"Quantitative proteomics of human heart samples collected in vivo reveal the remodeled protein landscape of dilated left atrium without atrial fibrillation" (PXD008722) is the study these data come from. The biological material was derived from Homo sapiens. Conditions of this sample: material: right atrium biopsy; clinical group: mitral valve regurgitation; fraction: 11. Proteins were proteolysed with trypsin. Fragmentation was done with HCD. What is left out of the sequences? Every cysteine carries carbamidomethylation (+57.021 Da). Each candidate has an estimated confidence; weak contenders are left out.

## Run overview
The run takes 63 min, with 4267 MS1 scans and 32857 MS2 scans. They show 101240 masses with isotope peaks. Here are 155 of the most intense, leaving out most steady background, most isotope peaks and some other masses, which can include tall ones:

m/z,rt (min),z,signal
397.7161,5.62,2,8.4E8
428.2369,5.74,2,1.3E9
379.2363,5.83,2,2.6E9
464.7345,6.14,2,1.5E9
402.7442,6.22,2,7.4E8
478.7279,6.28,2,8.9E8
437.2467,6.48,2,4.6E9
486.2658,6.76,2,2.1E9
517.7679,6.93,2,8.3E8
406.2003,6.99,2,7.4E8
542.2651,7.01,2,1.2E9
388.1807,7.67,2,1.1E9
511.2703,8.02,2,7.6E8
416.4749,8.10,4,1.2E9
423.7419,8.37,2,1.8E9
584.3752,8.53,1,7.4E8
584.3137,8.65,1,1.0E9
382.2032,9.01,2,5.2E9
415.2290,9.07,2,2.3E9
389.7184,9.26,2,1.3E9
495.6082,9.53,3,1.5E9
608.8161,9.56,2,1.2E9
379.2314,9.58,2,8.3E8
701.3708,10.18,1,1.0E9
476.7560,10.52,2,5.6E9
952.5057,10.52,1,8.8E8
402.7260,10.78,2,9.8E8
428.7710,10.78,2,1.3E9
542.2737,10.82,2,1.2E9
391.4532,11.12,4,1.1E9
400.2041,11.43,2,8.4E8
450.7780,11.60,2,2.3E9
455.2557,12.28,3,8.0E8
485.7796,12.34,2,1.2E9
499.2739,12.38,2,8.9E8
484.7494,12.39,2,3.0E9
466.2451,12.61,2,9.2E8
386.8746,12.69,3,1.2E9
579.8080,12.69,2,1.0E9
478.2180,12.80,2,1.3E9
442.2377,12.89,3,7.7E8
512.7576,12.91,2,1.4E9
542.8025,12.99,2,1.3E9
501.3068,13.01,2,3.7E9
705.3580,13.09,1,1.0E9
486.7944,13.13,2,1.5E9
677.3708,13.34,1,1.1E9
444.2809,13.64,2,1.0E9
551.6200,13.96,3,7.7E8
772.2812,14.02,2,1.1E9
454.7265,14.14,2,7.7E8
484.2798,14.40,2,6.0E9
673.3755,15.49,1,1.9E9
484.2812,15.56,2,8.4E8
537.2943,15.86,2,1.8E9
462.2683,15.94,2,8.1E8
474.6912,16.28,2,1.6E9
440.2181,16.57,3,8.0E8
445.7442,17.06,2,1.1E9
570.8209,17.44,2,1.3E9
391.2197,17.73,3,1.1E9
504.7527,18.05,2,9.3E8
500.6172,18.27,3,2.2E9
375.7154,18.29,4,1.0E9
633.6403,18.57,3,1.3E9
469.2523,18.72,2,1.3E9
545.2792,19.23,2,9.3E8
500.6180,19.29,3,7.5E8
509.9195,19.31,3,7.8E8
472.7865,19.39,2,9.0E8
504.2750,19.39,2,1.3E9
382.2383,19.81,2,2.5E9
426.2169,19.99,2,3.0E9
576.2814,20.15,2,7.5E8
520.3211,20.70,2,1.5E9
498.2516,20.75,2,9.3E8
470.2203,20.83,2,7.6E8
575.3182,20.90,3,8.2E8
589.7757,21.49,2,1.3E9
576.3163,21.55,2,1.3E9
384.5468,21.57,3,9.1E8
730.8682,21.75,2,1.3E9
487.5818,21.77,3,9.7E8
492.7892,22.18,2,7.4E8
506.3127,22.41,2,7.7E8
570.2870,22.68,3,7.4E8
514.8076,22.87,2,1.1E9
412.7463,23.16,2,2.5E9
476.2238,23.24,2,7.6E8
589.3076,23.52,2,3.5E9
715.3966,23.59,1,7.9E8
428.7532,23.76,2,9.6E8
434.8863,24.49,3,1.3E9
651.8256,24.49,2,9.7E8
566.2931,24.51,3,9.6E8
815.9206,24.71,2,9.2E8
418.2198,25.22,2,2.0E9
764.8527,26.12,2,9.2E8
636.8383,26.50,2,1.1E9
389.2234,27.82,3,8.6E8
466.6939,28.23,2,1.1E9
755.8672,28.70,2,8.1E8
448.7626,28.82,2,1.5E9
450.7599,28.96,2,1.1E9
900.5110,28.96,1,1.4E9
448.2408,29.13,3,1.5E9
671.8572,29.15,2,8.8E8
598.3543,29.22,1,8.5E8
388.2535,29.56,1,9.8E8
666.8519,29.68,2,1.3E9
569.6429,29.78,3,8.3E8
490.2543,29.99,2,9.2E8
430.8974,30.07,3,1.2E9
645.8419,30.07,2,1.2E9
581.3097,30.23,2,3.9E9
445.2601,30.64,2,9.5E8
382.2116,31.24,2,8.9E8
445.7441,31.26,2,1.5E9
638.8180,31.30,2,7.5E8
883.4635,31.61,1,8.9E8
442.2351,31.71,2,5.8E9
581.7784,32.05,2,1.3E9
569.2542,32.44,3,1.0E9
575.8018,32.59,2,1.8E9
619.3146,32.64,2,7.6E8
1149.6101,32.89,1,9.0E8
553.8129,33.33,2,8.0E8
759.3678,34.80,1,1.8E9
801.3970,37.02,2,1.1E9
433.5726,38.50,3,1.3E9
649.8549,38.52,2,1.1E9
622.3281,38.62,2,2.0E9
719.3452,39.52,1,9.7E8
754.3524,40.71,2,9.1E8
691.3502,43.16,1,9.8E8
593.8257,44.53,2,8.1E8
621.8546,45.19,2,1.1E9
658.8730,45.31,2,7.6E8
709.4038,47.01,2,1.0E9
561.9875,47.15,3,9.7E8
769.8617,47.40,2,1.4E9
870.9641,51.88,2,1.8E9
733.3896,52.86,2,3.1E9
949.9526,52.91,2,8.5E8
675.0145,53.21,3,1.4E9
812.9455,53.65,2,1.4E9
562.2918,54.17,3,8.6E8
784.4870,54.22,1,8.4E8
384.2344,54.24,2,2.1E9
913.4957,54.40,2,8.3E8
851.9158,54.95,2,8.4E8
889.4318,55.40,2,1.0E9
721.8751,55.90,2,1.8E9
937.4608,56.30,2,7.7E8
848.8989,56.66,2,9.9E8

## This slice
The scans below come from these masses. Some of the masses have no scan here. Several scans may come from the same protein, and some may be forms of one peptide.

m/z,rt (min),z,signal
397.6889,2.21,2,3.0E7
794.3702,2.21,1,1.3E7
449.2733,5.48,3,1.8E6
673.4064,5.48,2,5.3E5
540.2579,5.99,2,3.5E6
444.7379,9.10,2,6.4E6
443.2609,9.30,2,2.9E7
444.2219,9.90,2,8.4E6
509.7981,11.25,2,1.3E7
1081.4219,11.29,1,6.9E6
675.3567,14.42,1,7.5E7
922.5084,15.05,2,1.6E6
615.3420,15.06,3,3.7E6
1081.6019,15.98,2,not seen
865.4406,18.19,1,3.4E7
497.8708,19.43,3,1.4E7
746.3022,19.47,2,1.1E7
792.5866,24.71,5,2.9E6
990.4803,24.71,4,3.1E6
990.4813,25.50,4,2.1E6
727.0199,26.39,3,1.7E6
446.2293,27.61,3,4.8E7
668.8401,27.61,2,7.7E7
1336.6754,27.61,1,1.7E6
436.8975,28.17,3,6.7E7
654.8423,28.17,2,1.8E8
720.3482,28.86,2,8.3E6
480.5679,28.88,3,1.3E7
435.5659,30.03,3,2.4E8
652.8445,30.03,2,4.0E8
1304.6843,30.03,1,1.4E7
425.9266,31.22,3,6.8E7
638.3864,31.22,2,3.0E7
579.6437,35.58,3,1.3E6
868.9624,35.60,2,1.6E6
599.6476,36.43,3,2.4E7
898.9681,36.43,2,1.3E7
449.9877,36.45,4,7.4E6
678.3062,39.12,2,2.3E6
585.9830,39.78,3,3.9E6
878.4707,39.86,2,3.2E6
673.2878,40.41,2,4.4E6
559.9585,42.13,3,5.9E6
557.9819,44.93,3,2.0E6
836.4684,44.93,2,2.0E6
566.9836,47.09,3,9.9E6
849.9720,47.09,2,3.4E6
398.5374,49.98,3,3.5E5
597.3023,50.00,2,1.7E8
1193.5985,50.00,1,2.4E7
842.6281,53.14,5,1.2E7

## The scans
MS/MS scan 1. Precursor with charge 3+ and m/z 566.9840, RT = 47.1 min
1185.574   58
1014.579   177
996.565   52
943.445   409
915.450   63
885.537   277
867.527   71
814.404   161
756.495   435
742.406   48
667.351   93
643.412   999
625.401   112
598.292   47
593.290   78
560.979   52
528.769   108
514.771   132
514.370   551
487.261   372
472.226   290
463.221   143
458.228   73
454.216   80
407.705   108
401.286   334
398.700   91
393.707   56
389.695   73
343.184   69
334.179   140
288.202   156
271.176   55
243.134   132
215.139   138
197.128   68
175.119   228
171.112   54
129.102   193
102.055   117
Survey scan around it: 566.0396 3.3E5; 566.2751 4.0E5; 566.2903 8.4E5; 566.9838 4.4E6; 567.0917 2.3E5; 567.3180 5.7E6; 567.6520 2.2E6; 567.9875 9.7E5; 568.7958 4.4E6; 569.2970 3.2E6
Best match: SKRDPTEEIEILLR, 99%
Fragment ions:
102.055  Imm-E
175.119  y1
215.139  EI-CO internal
243.134  EI internal
271.176  y2-NH3
288.202  y2
334.179  b6-H2O²⁺
343.184  b6²⁺
398.700  b7-H2O²⁺
401.286  y3
407.705  b7²⁺
463.221  b8-H2O²⁺
472.226  b8²⁺
487.261  b4
514.370  y4
528.769  b9²⁺
560.979  precursor-H2O³⁺
593.290  b10²⁺
625.401  y5-H2O
643.412  y5
667.351  b6-H2O
742.406  y12²⁺
756.495  y6
814.404  b7
867.527  y7-H2O
885.537  y7
915.450  a8
943.445  b8
996.565  y8-H2O
1014.579  y8
1185.574  b10

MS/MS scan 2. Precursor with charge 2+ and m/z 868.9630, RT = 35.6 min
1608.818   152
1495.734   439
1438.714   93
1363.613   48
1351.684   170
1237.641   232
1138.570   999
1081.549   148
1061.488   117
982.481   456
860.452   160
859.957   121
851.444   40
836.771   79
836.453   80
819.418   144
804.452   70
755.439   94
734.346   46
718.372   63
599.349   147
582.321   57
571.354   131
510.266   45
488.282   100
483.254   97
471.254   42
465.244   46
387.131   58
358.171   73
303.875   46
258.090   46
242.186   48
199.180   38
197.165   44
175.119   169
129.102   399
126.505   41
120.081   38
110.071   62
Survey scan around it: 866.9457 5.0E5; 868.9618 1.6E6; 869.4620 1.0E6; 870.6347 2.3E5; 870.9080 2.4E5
Best match: KLGSNVGVYTTEALER, 99%
Fragment ions:
175.119  y1
242.186  b2
358.171  GSNV internal
471.254  y4-NH3
483.254  b5-NH3
488.282  y4
571.354  a6
582.321  b6-NH3
599.349  b6
718.372  y6
755.439  b8
819.418  y7
859.957  precursor-H2O²⁺
860.452  precursor-NH3²⁺
982.481  y8
1081.549  y9
1138.570  y10
1237.641  y11
1351.684  y12
1438.714  y13
1495.734  y14
1608.818  y15

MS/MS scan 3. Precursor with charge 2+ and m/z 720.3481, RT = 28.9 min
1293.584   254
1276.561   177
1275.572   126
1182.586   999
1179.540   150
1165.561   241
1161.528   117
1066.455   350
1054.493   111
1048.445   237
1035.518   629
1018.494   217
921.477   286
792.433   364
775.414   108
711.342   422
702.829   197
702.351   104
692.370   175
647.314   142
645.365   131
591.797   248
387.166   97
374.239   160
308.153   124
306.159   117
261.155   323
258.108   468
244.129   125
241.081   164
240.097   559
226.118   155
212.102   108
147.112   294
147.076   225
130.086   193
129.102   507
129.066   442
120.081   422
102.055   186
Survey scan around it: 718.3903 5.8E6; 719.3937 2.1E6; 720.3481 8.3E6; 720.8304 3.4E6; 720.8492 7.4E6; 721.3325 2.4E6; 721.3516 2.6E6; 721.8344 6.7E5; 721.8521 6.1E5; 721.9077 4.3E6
Best match: EQFNEFRDLNK, 99%
Fragment ions:
102.055  a1
120.081  Imm-F
129.102  y1-H2O
130.086  y1-NH3
147.112  y1
240.097  b2-H2O
241.081  b2-NH3
244.129  y2-NH3
258.108  b2
261.155  y2
374.239  y3
387.166  b3-H2O
591.797  y9²⁺
645.365  y5
647.314  y10-NH3²⁺
711.342  precursor-H2O²⁺
775.414  y6-NH3
792.433  y6
921.477  y7
1018.494  y8-NH3
1035.518  y8
1048.445  b8-H2O
1066.455  b8
1161.528  b9-H2O
1165.561  y9-NH3
1179.540  b9
1182.586  y9
1275.572  b10-H2O
1276.561  b10-NH3
1293.584  b10

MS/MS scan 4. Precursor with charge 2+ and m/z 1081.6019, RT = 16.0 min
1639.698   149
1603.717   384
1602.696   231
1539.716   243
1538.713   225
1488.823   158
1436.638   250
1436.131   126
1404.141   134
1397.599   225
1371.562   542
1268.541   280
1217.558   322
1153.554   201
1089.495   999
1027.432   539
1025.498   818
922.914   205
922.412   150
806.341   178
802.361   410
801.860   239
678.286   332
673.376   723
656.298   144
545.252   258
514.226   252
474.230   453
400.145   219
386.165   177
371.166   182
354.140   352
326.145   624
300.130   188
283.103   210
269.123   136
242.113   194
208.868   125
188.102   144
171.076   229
Best match: no confident match

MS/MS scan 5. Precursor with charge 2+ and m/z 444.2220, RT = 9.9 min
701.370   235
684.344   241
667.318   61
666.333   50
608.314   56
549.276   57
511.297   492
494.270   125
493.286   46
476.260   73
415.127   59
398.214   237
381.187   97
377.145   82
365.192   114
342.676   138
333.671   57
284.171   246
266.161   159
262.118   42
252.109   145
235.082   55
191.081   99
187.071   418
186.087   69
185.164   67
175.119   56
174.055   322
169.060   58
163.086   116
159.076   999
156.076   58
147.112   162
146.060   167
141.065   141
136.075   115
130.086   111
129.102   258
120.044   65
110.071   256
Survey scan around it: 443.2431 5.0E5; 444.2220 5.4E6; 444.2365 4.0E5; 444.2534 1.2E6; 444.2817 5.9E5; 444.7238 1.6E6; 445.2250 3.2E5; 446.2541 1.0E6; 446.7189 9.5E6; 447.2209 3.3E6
Best match: DAW(kyn)LNHK, 90%
Fragment ions:
110.071  Imm-H
129.102  y1-H2O
130.086  y1-NH3
147.112  y1
159.076  a2
169.060  b2-H2O
187.071  b2
252.109  NH internal
262.118  AW(kyn) internal
266.161  y2-H2O
284.171  y2
342.676  y5-NH3²⁺
365.192  LNH internal
377.145  b3
381.187  y3-NH3
398.214  y3
493.286  y4-H2O
494.270  y4-NH3
511.297  y4
684.344  y5-NH3
701.370  y5

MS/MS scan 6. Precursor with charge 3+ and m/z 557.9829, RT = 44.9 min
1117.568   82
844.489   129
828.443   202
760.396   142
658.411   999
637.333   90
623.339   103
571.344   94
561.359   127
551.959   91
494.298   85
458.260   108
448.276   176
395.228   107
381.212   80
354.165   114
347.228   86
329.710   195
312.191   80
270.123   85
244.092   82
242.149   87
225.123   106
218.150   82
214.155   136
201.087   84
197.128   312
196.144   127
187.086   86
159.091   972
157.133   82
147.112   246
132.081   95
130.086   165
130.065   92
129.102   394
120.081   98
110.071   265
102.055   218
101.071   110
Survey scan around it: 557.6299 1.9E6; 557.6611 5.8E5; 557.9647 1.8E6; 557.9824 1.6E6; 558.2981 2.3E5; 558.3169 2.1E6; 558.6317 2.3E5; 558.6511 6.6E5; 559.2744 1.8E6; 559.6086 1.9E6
Best match: TKEVLQEWPLTTVK, 99%
Fragment ions:
101.071  Imm-Q
102.055  Imm-E
129.102  y1-H2O
130.086  y1-NH3
147.112  y1
159.091  Imm-W
214.155  LQ-CO internal
242.149  LQ internal
312.191  PLT internal
329.710  y6²⁺
347.228  y3
448.276  y4
458.260  b4
561.359  y5
571.344  b5
658.411  y6
828.443  b7
844.489  y7

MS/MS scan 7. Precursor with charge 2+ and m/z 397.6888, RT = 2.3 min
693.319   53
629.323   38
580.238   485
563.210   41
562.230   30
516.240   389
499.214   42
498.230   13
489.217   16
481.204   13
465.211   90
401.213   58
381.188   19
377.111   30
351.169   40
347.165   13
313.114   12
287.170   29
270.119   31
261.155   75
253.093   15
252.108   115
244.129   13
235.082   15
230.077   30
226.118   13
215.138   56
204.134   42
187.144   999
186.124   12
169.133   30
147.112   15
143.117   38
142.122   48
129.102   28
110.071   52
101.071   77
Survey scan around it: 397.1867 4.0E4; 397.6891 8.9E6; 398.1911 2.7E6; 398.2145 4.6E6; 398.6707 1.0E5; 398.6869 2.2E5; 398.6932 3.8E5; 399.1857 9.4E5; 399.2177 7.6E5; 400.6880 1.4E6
Best match: TIDNM(ox)GK, 99%
Fragment ions:
129.102  y1-H2O
147.112  y1
186.124  y2-H2O
187.144  a2
204.134  y2
215.138  b2
230.077  DN internal
287.170  y3-CH4SO
347.165  y6²⁺
351.169  y3
377.111  DNM(ox) internal
401.213  y4-CH4SO
465.211  y4
516.240  y5-CH4SO
562.230  y5-H2O
563.210  y5-NH3
580.238  y5
629.323  y6-CH4SO
693.319  y6

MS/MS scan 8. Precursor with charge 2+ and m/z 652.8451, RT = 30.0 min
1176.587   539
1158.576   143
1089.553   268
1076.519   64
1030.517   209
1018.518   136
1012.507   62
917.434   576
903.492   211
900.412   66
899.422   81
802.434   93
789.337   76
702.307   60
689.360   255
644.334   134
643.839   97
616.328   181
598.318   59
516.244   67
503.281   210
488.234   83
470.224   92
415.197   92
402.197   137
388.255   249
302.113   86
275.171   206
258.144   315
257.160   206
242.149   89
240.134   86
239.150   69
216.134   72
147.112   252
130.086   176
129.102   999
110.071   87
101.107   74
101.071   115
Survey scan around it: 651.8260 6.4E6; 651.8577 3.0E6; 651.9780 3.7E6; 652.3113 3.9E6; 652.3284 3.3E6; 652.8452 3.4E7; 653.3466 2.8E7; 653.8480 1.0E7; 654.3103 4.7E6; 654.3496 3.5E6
Best match: KSADTLWDIQK, 99%
Fragment ions:
101.071  Imm-Q
101.107  a1
129.102  y1-H2O
130.086  y1-NH3
147.112  y1
216.134  b2
242.149  IQ internal
257.160  y2-H2O
258.144  y2-NH3
275.171  y2
302.113  WD internal
388.255  y3
402.197  b4
415.197  LWD internal
503.281  y4
516.244  DTLW internal
598.318  b6-H2O
616.328  b6
643.839  precursor-H2O²⁺
644.334  precursor-NH3²⁺
689.360  y5
899.422  b8-H2O
900.412  b8-NH3
903.492  y7
917.434  b8
1012.507  b9-H2O
1018.518  y8
1030.517  b9
1089.553  y9
1158.576  b10
1176.587  y10

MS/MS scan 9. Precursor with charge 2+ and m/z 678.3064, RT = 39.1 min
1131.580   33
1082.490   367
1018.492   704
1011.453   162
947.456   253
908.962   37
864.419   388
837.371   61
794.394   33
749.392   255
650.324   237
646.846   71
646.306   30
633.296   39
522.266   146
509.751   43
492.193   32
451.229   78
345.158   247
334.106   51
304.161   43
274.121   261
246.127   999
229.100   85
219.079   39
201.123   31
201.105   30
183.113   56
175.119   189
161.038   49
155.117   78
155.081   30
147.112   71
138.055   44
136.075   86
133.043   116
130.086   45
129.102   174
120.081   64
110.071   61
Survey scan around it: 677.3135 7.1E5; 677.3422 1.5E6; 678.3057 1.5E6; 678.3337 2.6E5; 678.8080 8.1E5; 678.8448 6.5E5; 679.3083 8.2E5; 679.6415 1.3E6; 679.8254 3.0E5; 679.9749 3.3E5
Best match: CLAM(ox)DVQAFER, 99%
Fragment ions:
120.081  Imm-F
133.043  a1
175.119  y1
219.079  AM(ox) internal
246.127  a2
274.121  b2
304.161  y2
334.106  AM(ox)D internal
345.158  b3
451.229  y3
492.193  b4
522.266  y4
633.296  y5-NH3
646.306  precursor-CH4SO²⁺
650.324  y5
749.392  y6
864.419  y7
947.456  y8-CH4SO
1011.453  y8
1018.492  y9-CH4SO
1082.490  y9
1131.580  y10-CH4SO

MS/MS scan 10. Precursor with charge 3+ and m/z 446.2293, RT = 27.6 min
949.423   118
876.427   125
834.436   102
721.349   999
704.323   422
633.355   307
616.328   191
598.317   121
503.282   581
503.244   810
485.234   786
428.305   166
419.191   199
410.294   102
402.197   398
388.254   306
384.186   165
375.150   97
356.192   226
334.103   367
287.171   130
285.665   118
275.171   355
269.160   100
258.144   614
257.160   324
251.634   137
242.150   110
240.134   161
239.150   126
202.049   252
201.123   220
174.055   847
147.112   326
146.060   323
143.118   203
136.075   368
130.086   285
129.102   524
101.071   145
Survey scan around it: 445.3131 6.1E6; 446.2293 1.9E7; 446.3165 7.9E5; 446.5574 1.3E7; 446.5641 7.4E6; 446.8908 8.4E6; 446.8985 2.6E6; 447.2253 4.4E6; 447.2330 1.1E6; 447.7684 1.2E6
Relative to scan 8, the neutral mass is about 31.99 Da heavier. Shared peaks include scan 8's b4, b6, y1, y2, y3 and y4. Shifted by that mass: that scan's b8 to 949.423, y5 to 721.349.
Best match: KSADTLW(diox)DIQK, 90%
Fragment ions:
101.071  Imm-Q
129.102  y1-H2O
130.086  y1-NH3
147.112  y1
242.150  IQ internal
257.160  y2-H2O
258.144  y2-NH3
269.160  b3-H2O
275.171  y2
287.171  b3
334.103  W(diox)D internal
375.150  SADT internal
384.186  b4-H2O
388.254  y3
402.197  b4
485.234  b5-H2O
503.244  b5
503.282  y4
598.317  b6-H2O
616.328  b6
704.323  y5-NH3
721.349  y5
834.436  y6
949.423  b8

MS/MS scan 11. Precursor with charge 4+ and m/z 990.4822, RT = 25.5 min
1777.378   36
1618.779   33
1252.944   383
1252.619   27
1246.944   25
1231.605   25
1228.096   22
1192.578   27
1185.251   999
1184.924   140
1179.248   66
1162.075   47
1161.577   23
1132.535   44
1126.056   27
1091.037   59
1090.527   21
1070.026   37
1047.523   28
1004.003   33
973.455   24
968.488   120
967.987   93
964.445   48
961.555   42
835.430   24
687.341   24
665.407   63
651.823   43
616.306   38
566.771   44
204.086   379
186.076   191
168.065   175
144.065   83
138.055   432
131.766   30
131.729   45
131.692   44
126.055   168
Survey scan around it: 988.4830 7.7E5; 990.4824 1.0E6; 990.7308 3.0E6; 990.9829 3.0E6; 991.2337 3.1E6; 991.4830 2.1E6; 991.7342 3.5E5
Best match: no reliable match

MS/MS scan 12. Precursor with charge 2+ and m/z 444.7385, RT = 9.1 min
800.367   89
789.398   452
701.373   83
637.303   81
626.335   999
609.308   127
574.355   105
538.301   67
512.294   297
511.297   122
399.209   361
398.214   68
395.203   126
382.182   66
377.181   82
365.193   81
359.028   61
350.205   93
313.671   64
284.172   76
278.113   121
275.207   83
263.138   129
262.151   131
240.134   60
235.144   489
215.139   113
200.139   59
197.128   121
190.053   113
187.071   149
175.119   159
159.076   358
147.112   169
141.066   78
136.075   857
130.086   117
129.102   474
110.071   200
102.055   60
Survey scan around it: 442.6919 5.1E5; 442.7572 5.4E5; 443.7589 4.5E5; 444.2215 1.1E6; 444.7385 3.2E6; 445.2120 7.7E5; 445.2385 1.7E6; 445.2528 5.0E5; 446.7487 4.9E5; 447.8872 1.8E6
Best match: VYNIHSR, 99%
Fragment ions:
110.071  Imm-H
136.075  Imm-Y
175.119  y1
235.144  a2
262.151  y2
263.138  b2
278.113  YN internal
313.671  y5²⁺
365.193  NIH internal
377.181  b3
382.182  y3-NH3
395.203  y6²⁺
399.209  y3
512.294  y4
609.308  b5-H2O
626.335  y5
789.398  y6

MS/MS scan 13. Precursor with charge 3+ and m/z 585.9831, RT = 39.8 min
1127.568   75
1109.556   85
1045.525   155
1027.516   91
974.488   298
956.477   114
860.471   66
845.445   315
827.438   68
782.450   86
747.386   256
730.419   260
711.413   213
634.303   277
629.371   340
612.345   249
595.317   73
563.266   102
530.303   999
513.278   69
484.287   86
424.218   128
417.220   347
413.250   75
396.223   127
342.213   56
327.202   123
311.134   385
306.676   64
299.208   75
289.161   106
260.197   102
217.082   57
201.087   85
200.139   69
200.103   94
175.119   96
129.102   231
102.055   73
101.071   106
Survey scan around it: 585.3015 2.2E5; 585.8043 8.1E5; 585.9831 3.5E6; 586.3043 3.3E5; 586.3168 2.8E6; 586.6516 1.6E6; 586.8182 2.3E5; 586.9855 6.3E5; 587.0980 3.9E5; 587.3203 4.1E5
Best match: AKNVAQVAEDTVLQNR, 98%
Fragment ions:
101.071  Imm-Q
102.055  Imm-E
175.119  y1
200.103  AQ internal
200.139  b2
201.087  AE internal
217.082  DT internal
289.161  y2
306.676  b6²⁺
342.213  KNV internal
396.223  b4-NH3
413.250  b4
417.220  y3
484.287  b5
513.278  y4-NH3
530.303  y4
595.317  b6-NH3
612.345  b6
629.371  y5
711.413  b7
730.419  y6
782.450  b8
827.438  y7-H2O
845.445  y7
956.477  y8-H2O
974.488  y8
1027.516  y9-H2O
1045.525  y9
1109.556  b11-H2O
1127.568  b11

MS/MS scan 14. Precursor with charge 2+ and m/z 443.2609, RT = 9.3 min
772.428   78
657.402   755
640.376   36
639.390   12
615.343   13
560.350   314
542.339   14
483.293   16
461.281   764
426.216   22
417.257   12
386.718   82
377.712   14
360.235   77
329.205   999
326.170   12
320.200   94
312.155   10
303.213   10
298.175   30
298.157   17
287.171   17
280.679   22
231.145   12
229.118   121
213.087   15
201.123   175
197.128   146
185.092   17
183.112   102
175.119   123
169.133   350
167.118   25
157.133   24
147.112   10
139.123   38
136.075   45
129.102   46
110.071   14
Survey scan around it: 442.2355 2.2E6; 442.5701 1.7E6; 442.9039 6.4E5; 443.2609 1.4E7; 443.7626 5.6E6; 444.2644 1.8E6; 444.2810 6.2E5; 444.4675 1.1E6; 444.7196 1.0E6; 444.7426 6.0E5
Best match: LDPVTGKR, 99%
Fragment ions:
169.133  PV-CO internal
175.119  y1
185.092  DP-CO internal
197.128  PV internal
201.123  a2
213.087  DP internal
229.118  b2
231.145  y4²⁺
280.679  y5²⁺
287.171  TGK internal
298.175  a3
303.213  y2
312.155  DPV internal
320.200  y6-H2O²⁺
326.170  b3
329.205  y6²⁺
360.235  y3
377.712  y7-H2O²⁺
386.718  y7²⁺
461.281  y4
483.293  PVTGK internal
542.339  y5-H2O
560.350  y5
639.390  y6-H2O
640.376  y6-NH3
657.402  y6
772.428  y7

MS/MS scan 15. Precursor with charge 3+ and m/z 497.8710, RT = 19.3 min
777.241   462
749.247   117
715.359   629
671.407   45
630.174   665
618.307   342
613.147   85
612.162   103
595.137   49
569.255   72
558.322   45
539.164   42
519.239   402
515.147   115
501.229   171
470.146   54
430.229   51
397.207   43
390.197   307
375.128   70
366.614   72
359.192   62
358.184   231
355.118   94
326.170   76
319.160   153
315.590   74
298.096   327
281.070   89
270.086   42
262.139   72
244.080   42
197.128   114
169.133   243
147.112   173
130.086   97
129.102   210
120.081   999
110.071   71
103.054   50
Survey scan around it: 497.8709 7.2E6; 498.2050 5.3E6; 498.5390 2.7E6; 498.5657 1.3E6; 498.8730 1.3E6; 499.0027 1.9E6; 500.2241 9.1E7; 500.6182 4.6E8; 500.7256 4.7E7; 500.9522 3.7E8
Best match: CHGCDFPVEAGDK, 99%
Fragment ions:
110.071  Imm-H
120.081  Imm-F
129.102  y1-H2O
130.086  y1-NH3
147.112  y1
169.133  PV-CO internal
197.128  PV internal
262.139  y2
298.096  b2
315.590  b5²⁺
319.160  y3
326.170  PVE internal
355.118  b3
358.184  y7²⁺
390.197  y4
397.207  PVEA internal
470.146  HGCD internal
501.229  y5-H2O
515.147  b4
519.239  y5
569.255  PVEAGD internal
612.162  b5-H2O
618.307  y6
630.174  b5
715.359  y7
749.247  a6
777.241  b6

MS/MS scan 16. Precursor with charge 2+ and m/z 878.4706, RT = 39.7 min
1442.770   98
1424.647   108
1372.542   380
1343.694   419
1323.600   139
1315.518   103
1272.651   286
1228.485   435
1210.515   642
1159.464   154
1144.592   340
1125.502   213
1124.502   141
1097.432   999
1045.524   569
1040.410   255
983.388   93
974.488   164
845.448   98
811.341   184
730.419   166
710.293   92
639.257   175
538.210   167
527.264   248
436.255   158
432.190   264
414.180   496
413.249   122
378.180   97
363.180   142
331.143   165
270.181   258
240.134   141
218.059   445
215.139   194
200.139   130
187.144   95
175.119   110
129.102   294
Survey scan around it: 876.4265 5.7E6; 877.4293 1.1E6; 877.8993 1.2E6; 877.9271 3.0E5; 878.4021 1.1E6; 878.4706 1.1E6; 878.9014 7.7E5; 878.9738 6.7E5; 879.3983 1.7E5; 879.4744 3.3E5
Same neutral mass as scan 13, in a different charge state and at about the same time. Shared peaks include that scan's b2, b4, y1, y6, y7, y8 and y9.
Best match: AKNVAQVAEDTVLQNR, 99%
Fragment ions:
175.119  y1
200.139  b2
413.249  b4
730.419  y6
845.448  y7
974.488  y8
1045.524  y9
1144.592  y10
1272.651  y11
1343.694  y12
Another precursor seems to contribute: GCITIIGGGDTATCCAK/2 at m/z 877.89, with b2 218.059, b3 331.143, y3 378.180, b4 432.190, y4 538.210, y5 639.257, y6 710.293, y7 811.341, y9 983.388, y10 1040.410, y11 1097.432, y12 1210.515, y13 1323.600, y14 1424.647

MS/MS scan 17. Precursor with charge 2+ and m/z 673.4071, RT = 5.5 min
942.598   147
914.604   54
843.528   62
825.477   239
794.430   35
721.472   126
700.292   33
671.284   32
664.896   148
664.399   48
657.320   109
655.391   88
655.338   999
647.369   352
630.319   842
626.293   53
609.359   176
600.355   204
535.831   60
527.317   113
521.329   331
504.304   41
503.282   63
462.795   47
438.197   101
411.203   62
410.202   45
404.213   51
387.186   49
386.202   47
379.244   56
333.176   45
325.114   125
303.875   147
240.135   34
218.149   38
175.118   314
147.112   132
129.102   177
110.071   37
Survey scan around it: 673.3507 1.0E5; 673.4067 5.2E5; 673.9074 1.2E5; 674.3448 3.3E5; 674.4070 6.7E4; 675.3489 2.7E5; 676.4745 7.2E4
Best match: RVHKPPKVQEK, 99%
Fragment ions:
110.071  Imm-H
129.102  y1-H2O
147.112  y1
386.202  y3-H2O
387.186  y3-NH3
404.213  y3
462.795  b8-H2O²⁺
503.282  y4
504.304  b4-NH3
521.329  b4
527.317  b9-NH3²⁺
535.831  b9²⁺
600.355  b10²⁺
664.399  precursor-H2O²⁺
664.896  precursor-NH3²⁺
825.477  y7
843.528  b7
914.604  a8
942.598  b8

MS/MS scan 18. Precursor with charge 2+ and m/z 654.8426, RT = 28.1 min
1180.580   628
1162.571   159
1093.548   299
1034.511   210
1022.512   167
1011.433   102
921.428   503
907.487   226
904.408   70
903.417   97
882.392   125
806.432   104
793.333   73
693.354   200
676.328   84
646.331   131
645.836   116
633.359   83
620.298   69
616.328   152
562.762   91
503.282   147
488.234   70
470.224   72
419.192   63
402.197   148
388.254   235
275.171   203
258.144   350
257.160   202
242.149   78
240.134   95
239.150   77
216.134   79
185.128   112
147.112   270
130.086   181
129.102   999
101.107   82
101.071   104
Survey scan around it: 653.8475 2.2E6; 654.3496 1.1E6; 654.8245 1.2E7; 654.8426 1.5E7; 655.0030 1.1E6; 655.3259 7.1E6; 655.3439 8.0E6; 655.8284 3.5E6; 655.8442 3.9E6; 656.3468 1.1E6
Relative to scan 8, the neutral mass is about 3.99 Da heavier. Shared peaks include that scan's b2, b4, b6, y1, y2, y3 and y4. Moved by the same mass: that scan's b8 to 921.428, b9 to 1034.511, b10 to 1162.571, y5 to 693.354, y7 to 907.487.
Best match: KSADTLW(kyn)DIQK, 90%
Fragment ions:
101.071  Imm-Q
101.107  a1
129.102  y1-H2O
130.086  y1-NH3
147.112  y1
216.134  b2
242.149  IQ internal
257.160  y2-H2O
258.144  y2-NH3
275.171  y2
388.254  y3
402.197  b4
419.192  LW(kyn)D internal
503.282  y4
616.328  b6
645.836  precursor-H2O²⁺
646.331  precursor-NH3²⁺
676.328  y5-NH3
693.354  y5
806.432  y6
903.417  b8-H2O
904.408  b8-NH3
907.487  y7
921.428  b8
1022.512  y8
1034.511  b9
1093.548  y9
1162.571  b10
1180.580  y10

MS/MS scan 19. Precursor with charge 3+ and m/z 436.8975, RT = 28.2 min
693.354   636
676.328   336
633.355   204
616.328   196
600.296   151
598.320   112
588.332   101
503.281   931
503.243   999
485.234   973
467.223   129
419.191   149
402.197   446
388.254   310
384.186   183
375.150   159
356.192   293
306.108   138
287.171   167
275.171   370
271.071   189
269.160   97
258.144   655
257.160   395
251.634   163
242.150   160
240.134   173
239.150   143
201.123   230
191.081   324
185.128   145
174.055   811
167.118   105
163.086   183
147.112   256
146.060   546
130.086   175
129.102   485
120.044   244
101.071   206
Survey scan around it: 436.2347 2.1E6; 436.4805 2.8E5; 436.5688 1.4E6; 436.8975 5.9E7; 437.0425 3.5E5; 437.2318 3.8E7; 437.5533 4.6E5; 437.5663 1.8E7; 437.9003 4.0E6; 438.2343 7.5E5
Same neutral mass as scan 18, in a different charge state and at about the same time. Recurring here: that scan's b4, b6, y1, y2, y3, y4 and y5.
Best match: KSADTLW(kyn)DIQK, 90%
Fragment ions:
101.071  Imm-Q
129.102  y1-H2O
130.086  y1-NH3
147.112  y1
242.150  IQ internal
257.160  y2-H2O
258.144  y2-NH3
269.160  b3-H2O
275.171  y2
287.171  b3
306.108  W(kyn)D internal
375.150  SADT internal
384.186  b4-H2O
388.254  y3
402.197  b4
419.191  LW(kyn)D internal
485.234  b5-H2O
503.243  b5
503.281  y4
588.332  a6
598.320  b6-H2O
616.328  b6
676.328  y5-NH3
693.354  y5

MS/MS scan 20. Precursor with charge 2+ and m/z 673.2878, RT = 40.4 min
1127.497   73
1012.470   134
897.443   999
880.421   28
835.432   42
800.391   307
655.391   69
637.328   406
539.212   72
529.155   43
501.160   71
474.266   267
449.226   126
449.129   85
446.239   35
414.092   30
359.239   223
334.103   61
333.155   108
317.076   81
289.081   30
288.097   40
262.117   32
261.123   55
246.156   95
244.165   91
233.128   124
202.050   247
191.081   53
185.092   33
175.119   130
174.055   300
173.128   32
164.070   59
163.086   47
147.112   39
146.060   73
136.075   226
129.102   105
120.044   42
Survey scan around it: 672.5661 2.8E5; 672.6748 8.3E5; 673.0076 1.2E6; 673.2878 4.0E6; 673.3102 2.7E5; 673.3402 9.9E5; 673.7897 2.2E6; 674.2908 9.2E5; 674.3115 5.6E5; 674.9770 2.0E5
Best match: W(diox)DDPYYDIAR, 90%
Fragment ions:
136.075  Imm-Y
175.119  y1
191.081  a1
233.128  PY-CO internal
246.156  y2
261.123  PY internal
334.103  b2
359.239  y3
449.129  b3
449.226  y7²⁺
474.266  y4
539.212  DPYY internal
637.328  y5
800.391  y6
880.421  y7-NH3
897.443  y7
1012.470  y8
1127.497  y9

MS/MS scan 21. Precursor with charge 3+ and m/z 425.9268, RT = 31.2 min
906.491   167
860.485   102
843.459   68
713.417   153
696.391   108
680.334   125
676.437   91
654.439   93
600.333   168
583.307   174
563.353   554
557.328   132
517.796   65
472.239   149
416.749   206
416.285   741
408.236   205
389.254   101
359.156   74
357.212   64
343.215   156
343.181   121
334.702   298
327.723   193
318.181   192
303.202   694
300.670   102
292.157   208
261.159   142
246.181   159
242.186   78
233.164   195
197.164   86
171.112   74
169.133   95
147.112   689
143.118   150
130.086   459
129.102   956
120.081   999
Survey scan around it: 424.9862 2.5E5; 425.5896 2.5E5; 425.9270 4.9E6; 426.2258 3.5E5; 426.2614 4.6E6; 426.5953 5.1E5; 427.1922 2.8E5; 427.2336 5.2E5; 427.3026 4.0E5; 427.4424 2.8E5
Best match: KLKDDLFLGVK, 99%
Fragment ions:
120.081  Imm-F
129.102  y1-H2O
130.086  y1-NH3
143.118  LG-CO internal
147.112  y1
171.112  LG internal
233.164  LF-CO internal
242.186  b2
246.181  y2
261.159  LF internal
292.157  b5-NH3²⁺
300.670  b5²⁺
303.202  y3
318.181  FLG internal
357.212  b6²⁺
359.156  KDD internal
416.285  y4
472.239  LKDD internal
517.796  y9²⁺
563.353  y5
583.307  b5-NH3
600.333  b5
676.437  y6
696.391  b6-NH3
713.417  b6
843.459  b7-NH3
860.485  b7
906.491  y8

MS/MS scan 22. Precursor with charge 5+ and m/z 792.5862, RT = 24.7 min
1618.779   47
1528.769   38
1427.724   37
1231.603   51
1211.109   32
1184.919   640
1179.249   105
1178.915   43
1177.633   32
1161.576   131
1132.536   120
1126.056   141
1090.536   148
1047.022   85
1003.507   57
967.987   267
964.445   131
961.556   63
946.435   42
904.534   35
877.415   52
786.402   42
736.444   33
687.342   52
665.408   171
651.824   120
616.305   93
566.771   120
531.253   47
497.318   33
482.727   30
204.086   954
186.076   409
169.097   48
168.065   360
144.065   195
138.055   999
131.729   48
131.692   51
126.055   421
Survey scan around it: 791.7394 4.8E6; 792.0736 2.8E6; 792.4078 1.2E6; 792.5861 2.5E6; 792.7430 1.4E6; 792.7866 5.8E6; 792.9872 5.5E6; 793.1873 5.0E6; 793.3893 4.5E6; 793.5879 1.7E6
Best match: SRPQASSYSPAVAASSAPATHTSYSEGPAAPAPKPR plus O-linked sugar of composition HexNAc2 (+406.159 Da), site not determined, 90%
Fragment ions:
138.055  oxonium HexNAc fragment
144.065  oxonium HexNAc fragment
168.065  oxonium HexNAc-2H2O
169.097  PA internal
186.076  oxonium HexNAc-H2O
204.086  oxonium HexNAc
482.727  b9²⁺
497.318  y4
531.253  b10²⁺
566.771  b11²⁺
616.305  b12²⁺
651.824  b13²⁺
665.408  y6
687.342  b14²⁺
736.444  y7
877.415  b8
904.534  y9
946.435  b9-H2O
961.556  y10
964.445  b9
967.987  y19²⁺
1003.507  y20²⁺
1047.022  y21²⁺
1090.536  y22²⁺
1126.056  y23²⁺
1132.536  b11
1161.576  y24²⁺
1177.633  y12
1184.919  Y0³⁺
1211.109  y25²⁺
1231.603  b12
1427.724  y14
1528.769  y15
1618.779  b17

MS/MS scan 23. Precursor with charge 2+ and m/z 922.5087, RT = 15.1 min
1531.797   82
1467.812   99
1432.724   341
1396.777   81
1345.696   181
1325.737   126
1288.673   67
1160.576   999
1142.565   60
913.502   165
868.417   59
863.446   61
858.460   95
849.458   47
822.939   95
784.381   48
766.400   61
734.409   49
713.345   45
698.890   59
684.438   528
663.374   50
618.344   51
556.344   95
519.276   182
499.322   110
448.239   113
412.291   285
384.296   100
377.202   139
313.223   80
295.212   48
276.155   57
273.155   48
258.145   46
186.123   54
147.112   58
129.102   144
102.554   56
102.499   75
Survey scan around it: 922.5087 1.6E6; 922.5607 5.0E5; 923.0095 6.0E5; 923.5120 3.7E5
Best match: KALVSGKPAESSAVAATEK, 99%
Fragment ions:
129.102  y1-H2O
147.112  y1
186.123  GK internal
258.145  y2-H2O
273.155  SGK internal
276.155  y2
295.212  b3-H2O
313.223  b3
377.202  y3
384.296  a4
412.291  b4
448.239  y4
499.322  b5
519.276  y5
556.344  b6
618.344  y6
663.374  b14²⁺
684.438  b7
698.890  b15²⁺
734.409  b16²⁺
766.400  y16²⁺
822.939  y17²⁺
849.458  b18²⁺
858.460  y18²⁺
863.446  y9
913.502  precursor-H2O²⁺
1142.565  y12-H2O
1160.576  y12
1288.673  y13
1325.737  b14
1345.696  y14
1396.777  b15
1432.724  y15
1467.812  b16
1531.797  y16

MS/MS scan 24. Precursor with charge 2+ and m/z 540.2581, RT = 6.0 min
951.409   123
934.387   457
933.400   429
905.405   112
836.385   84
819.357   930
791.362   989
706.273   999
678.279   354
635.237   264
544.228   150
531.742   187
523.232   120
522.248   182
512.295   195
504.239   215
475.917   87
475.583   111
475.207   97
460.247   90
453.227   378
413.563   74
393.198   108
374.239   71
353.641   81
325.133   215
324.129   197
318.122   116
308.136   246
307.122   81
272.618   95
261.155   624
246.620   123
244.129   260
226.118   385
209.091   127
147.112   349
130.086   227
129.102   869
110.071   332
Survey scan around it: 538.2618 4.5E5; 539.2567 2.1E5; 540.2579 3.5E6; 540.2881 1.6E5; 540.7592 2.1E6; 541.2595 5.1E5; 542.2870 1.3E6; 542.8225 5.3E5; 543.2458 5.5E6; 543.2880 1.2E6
Best match: RGTCCAINK, 99%
Fragment ions:
129.102  y1-H2O
130.086  y1-NH3
147.112  y1
244.129  y2-NH3
261.155  y2
318.122  b5²⁺
353.641  b6²⁺
374.239  y3
475.207  b4
531.742  precursor-NH3²⁺
635.237  b5
678.279  a6
706.273  b6
791.362  a7
819.357  b7
905.405  a8
933.400  b8

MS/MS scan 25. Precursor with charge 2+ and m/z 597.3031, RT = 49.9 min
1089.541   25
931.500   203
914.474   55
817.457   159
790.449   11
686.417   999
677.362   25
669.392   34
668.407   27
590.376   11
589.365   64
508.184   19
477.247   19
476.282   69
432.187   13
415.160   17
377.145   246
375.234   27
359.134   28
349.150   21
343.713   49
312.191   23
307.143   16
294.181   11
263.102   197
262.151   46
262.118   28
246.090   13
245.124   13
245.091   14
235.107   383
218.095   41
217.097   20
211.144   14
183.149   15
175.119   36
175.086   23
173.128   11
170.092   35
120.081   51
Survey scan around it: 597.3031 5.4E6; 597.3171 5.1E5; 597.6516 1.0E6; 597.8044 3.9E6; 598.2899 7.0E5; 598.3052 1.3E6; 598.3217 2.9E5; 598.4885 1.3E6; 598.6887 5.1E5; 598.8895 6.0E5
Best match: DFNMPLTISR, 99%
Fragment ions:
120.081  Imm-F
175.119  y1
183.149  PL-CO internal
211.144  PL internal
218.095  NM-CO internal
235.107  a2
245.091  b2-H2O
245.124  y2-NH3
246.090  NM internal
262.118  FN internal
262.151  y2
263.102  b2
294.181  PLT-H2O internal
312.191  PLT internal
343.713  y6²⁺
349.150  a3
359.134  b3-H2O
375.234  y3
377.145  b3
476.282  y4
508.184  b4
589.365  y5
668.407  y6-H2O
669.392  y6-NH3
686.417  y6
817.457  y7
914.474  y8-NH3
931.500  y8

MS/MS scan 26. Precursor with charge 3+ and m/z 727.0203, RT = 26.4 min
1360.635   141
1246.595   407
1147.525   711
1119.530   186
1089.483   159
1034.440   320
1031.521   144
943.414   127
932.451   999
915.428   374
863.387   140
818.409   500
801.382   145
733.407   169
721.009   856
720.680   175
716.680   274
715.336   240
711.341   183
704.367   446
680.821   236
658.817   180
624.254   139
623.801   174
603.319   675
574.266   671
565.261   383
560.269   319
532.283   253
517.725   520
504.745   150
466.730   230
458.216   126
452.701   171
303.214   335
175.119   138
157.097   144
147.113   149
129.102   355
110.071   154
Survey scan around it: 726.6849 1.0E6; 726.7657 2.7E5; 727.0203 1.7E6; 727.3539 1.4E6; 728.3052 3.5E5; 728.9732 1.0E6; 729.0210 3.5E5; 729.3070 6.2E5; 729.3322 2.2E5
Best match: KQDQPTFDN(deam)SGNILSKEEK, 20%; else KQDQPTFDNSGN(deam)ILSKEEK, 15%; else KQ(deam)DQPTFDNSGNILSKEEK, 15%; else KQDQ(deam)PTFDNSGNILSKEEK, 10%; else anything else, 40%
The peaks do not settle the modification site.
Fragment ions for the first candidate:
129.102  y1-H2O
147.113  y1
658.817  y12-H2O²⁺
721.009  precursor-H2O³⁺
733.407  y6
943.414  b8-NH3

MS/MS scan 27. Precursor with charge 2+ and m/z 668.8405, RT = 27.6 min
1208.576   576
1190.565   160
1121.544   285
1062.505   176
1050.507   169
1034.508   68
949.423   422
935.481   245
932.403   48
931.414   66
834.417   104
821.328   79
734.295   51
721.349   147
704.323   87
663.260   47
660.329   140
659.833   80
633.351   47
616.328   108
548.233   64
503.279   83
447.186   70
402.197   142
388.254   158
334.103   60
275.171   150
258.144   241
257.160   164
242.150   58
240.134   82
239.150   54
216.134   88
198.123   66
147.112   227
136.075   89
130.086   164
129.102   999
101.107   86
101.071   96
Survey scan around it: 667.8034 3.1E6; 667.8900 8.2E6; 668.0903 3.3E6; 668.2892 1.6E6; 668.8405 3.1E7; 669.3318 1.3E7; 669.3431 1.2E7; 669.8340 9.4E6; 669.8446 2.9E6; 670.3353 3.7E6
The same neutral mass as scan 10, in a different charge state and at about the same time. Recurring here: scan 10's b4, b6, b8, y1, y2, y3, y4 and y5.
Best match: KSADTLW(diox)DIQK, 90%
Fragment ions:
101.071  Imm-Q
101.107  a1
129.102  y1-H2O
130.086  y1-NH3
147.112  y1
198.123  b2-H2O
216.134  b2
242.150  IQ internal
257.160  y2-H2O
258.144  y2-NH3
275.171  y2
334.103  W(diox)D internal
388.254  y3
402.197  b4
447.186  LW(diox)D internal
503.279  y4
548.233  DTLW(diox) internal
616.328  b6
659.833  precursor-H2O²⁺
660.329  precursor-NH3²⁺
704.323  y5-NH3
721.349  y5
931.414  b8-H2O
932.403  b8-NH3
935.481  y7
949.423  b8
1034.508  a9
1050.507  y8
1062.505  b9
1121.544  y9
1190.565  b10
1208.576  y10

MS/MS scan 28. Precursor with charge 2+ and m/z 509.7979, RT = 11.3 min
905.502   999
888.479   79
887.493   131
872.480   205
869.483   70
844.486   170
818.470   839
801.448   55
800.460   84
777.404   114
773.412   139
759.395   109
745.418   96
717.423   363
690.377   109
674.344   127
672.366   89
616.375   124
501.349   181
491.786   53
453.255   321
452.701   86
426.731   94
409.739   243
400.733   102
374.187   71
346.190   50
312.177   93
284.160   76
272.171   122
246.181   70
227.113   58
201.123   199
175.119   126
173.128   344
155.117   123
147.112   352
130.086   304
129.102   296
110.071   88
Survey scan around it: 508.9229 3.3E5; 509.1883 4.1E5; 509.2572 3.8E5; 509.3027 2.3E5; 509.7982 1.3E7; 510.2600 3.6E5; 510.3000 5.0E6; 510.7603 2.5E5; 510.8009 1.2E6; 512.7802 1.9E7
Best match: LSTTDRVVK, 99%
Fragment ions:
129.102  y1-H2O
130.086  y1-NH3
147.112  y1
173.128  a2
201.123  b2
246.181  y2
284.160  b3-H2O
400.733  y7-H2O²⁺
409.739  y7²⁺
453.255  y8²⁺
501.349  y4
616.375  y5
674.344  b6
717.423  y6
745.418  a7
773.412  b7
800.460  y7-H2O
801.448  y7-NH3
818.470  y7
844.486  a8
872.480  b8
887.493  y8-H2O
888.479  y8-NH3
905.502  y8

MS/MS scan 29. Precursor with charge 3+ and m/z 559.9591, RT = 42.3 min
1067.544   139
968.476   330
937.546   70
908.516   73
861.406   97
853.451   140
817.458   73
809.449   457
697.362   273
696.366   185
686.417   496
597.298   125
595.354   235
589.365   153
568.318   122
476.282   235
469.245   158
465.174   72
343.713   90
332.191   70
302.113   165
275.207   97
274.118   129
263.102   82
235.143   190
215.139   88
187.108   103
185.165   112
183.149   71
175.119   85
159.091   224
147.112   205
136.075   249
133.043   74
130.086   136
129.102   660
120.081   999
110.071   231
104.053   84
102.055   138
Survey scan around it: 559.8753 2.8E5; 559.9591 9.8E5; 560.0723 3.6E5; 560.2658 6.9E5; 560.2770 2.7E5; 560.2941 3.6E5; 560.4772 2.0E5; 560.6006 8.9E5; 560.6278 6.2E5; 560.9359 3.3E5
Best match: LQGGKDFN(deam)MPLTISR, 45%; else LQ(deam)GGKDFNMPLTISR, 40%; else anything else, 15%
The peaks do not settle the modification site.
Fragment ions for the first candidate:
104.053  Imm-M
120.081  Imm-F
175.119  y1
343.713  y6²⁺
476.282  y4
589.365  y5
686.417  y6
817.458  y7
861.406  b8

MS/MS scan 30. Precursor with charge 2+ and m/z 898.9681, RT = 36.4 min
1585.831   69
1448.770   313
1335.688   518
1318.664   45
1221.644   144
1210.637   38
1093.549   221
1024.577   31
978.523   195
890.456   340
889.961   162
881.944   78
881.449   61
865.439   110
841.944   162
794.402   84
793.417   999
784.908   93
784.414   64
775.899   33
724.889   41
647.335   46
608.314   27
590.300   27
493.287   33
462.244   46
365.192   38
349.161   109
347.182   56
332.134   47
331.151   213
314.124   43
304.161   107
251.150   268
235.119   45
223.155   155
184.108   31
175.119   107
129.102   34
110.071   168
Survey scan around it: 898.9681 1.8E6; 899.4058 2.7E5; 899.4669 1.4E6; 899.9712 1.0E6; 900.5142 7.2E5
Best match: NPHLNKDLAFTLEER, 99%
Fragment ions:
110.071  Imm-H
175.119  y1
184.108  a2
223.155  HL-CO internal
235.119  PH internal
251.150  HL internal
304.161  y2
331.151  b3-H2O
332.134  b3-NH3
349.161  b3
365.192  HLN internal
462.244  b4
493.287  HLNK internal
647.335  y5
724.889  y12²⁺
784.414  y13-H2O²⁺
784.908  y13-NH3²⁺
793.417  y13²⁺
794.402  y6
841.944  y14²⁺
865.439  y7
889.961  precursor-H2O²⁺
890.456  precursor-NH3²⁺
978.523  y8
1093.549  y9
1221.644  y10
1318.664  y11-NH3
1335.688  y11
1448.770  y12
1585.831  y13

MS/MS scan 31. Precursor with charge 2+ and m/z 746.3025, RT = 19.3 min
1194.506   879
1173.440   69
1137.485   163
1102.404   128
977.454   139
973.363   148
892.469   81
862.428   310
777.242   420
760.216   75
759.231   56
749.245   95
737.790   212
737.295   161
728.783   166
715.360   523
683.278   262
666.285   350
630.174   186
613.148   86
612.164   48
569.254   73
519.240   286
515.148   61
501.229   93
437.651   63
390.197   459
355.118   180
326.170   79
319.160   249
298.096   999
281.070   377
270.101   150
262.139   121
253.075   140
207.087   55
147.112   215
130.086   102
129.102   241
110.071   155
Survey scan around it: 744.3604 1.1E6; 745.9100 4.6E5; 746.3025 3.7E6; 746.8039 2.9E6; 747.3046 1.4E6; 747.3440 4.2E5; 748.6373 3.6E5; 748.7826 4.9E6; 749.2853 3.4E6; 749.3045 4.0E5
The same neutral mass as scan 15, in a different charge state and at about the same time. The peaks in common include scan 15's b5, b6, y1, y2, y3, y4, y5 and y7.
Best match: CHGCDFPVEAGDK, 99%
Fragment ions:
110.071  Imm-H
129.102  y1-H2O
130.086  y1-NH3
147.112  y1
262.139  y2
270.101  a2
298.096  b2
319.160  y3
326.170  PVE internal
355.118  b3
390.197  y4
437.651  b7²⁺
501.229  y5-H2O
515.148  b4
519.240  y5
569.254  PVEAGD internal
612.164  b5-H2O
630.174  b5
666.285  y12²⁺
715.360  y7
737.295  precursor-H2O²⁺
737.790  precursor-NH3²⁺
749.245  a6
759.231  b6-H2O
777.242  b6
862.428  y8
973.363  b8
977.454  y9
1102.404  b9
1137.485  y10
1173.440  b10
1194.506  y11

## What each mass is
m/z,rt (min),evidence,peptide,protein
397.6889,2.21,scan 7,TIDNM(ox)GK,MAOA
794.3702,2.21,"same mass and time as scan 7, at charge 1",TIDNM(ox)GK,MAOA
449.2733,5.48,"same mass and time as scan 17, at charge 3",RVHKPPKVQEK,ACTN4
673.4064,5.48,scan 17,RVHKPPKVQEK,ACTN4
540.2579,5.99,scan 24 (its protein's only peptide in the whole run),RGTCCAINK,FAM98C (rests on one peptide)
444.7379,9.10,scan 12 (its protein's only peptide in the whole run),VYNIHSR,BRI3 (rests on one peptide)
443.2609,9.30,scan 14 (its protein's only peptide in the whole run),LDPVTGKR,RGN (rests on one peptide)
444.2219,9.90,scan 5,DAW(kyn)LNHK,SMYD1
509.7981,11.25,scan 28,LSTTDRVVK,PPP3CA (or a close relative)
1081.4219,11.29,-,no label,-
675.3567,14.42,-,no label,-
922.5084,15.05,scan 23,KALVSGKPAESSAVAATEK,NDUFA7
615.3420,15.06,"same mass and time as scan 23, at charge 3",KALVSGKPAESSAVAATEK,NDUFA7
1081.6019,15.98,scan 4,no label,-
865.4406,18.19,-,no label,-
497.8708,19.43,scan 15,CHGCDFPVEAGDK,LDB3
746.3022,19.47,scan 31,CHGCDFPVEAGDK,LDB3
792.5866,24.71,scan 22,SRPQASSYSPAVAASSAPATHTSYSEGPAAPAPKPR with O-linked sugar of composition HexNAc2 (+406.159 Da); the site is not settled,a variant or close relative of LDB3
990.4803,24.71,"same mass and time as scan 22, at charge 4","SRPQASSYSPAVAASSAPATHTSYSEGPAAPAPKPR plus O-linked sugar of composition HexNAc2 (+406.159 Da), site not determined",a variant or close relative of LDB3
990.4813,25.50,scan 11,no label,-
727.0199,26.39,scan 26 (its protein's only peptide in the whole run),KQDQPTFDN(deam)SGNILSKEEK (only a guess),"SYNE2, if the peptide is right (rests on one peptide)"
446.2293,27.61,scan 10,KSADTLW(diox)DIQK,LDHB
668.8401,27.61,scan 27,KSADTLW(diox)DIQK,LDHB
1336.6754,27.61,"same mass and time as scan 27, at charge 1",KSADTLW(diox)DIQK,LDHB
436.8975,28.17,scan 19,KSADTLW(kyn)DIQK,LDHB
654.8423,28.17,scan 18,KSADTLW(kyn)DIQK,LDHB
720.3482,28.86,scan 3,EQFNEFRDLNK,RCN1
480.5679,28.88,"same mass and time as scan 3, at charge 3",EQFNEFRDLNK,RCN1
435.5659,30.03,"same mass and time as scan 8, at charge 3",KSADTLWDIQK,LDHB
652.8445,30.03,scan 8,KSADTLWDIQK,LDHB
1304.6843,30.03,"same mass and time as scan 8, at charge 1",KSADTLWDIQK,LDHB
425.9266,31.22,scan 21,KLKDDLFLGVK,SMYD1
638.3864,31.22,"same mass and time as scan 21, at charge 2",KLKDDLFLGVK,SMYD1
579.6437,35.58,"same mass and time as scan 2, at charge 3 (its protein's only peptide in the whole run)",KLGSNVGVYTTEALER,HBQ1 (or a close relative) (rests on one peptide)
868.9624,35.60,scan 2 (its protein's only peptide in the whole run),KLGSNVGVYTTEALER,HBQ1 (or a close relative) (rests on one peptide)
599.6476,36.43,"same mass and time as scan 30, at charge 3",NPHLNKDLAFTLEER,ME1
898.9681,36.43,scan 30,NPHLNKDLAFTLEER,ME1
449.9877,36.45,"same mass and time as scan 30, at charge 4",NPHLNKDLAFTLEER,ME1
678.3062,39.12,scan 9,CLAM(ox)DVQAFER,PRKAR2B
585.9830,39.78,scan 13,AKNVAQVAEDTVLQNR,TLN2
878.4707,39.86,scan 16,AKNVAQVAEDTVLQNR,TLN2
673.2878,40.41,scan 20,W(diox)DDPYYDIAR,ARHGAP1
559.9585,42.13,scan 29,LQGGKDFN(deam)MPLTISR (only a guess),"LDB3, if the peptide is right"
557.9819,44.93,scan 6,TKEVLQEWPLTTVK,TLN2
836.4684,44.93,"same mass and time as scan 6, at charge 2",TKEVLQEWPLTTVK,TLN2
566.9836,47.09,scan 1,SKRDPTEEIEILLR,RPS6KA3
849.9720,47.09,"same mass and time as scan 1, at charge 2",SKRDPTEEIEILLR,RPS6KA3
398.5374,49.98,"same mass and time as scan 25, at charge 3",DFNMPLTISR,LDB3
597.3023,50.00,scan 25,DFNMPLTISR,LDB3
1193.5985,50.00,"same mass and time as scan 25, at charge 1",DFNMPLTISR,LDB3
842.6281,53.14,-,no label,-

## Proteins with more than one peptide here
- Scans 5 and 21: 2 peptides of Histone-lysine N-methyltransferase SMYD1 (SMYD1, Q8NB12). These scans cover residues 81-87 and 282-292 of its 490 residues.
- Scans 6, 13 and 16: 2 peptides of Talin-2 (TLN2, Q9Y4G6). These scans cover residues 347-360 and 689-704 of its 2542 residues.
- Scans 15, 22, 25 and 31: 3 peptides of LIM domain-binding protein 3 (LDB3, O75112) or of its close relatives. Scan 29 may belong here too.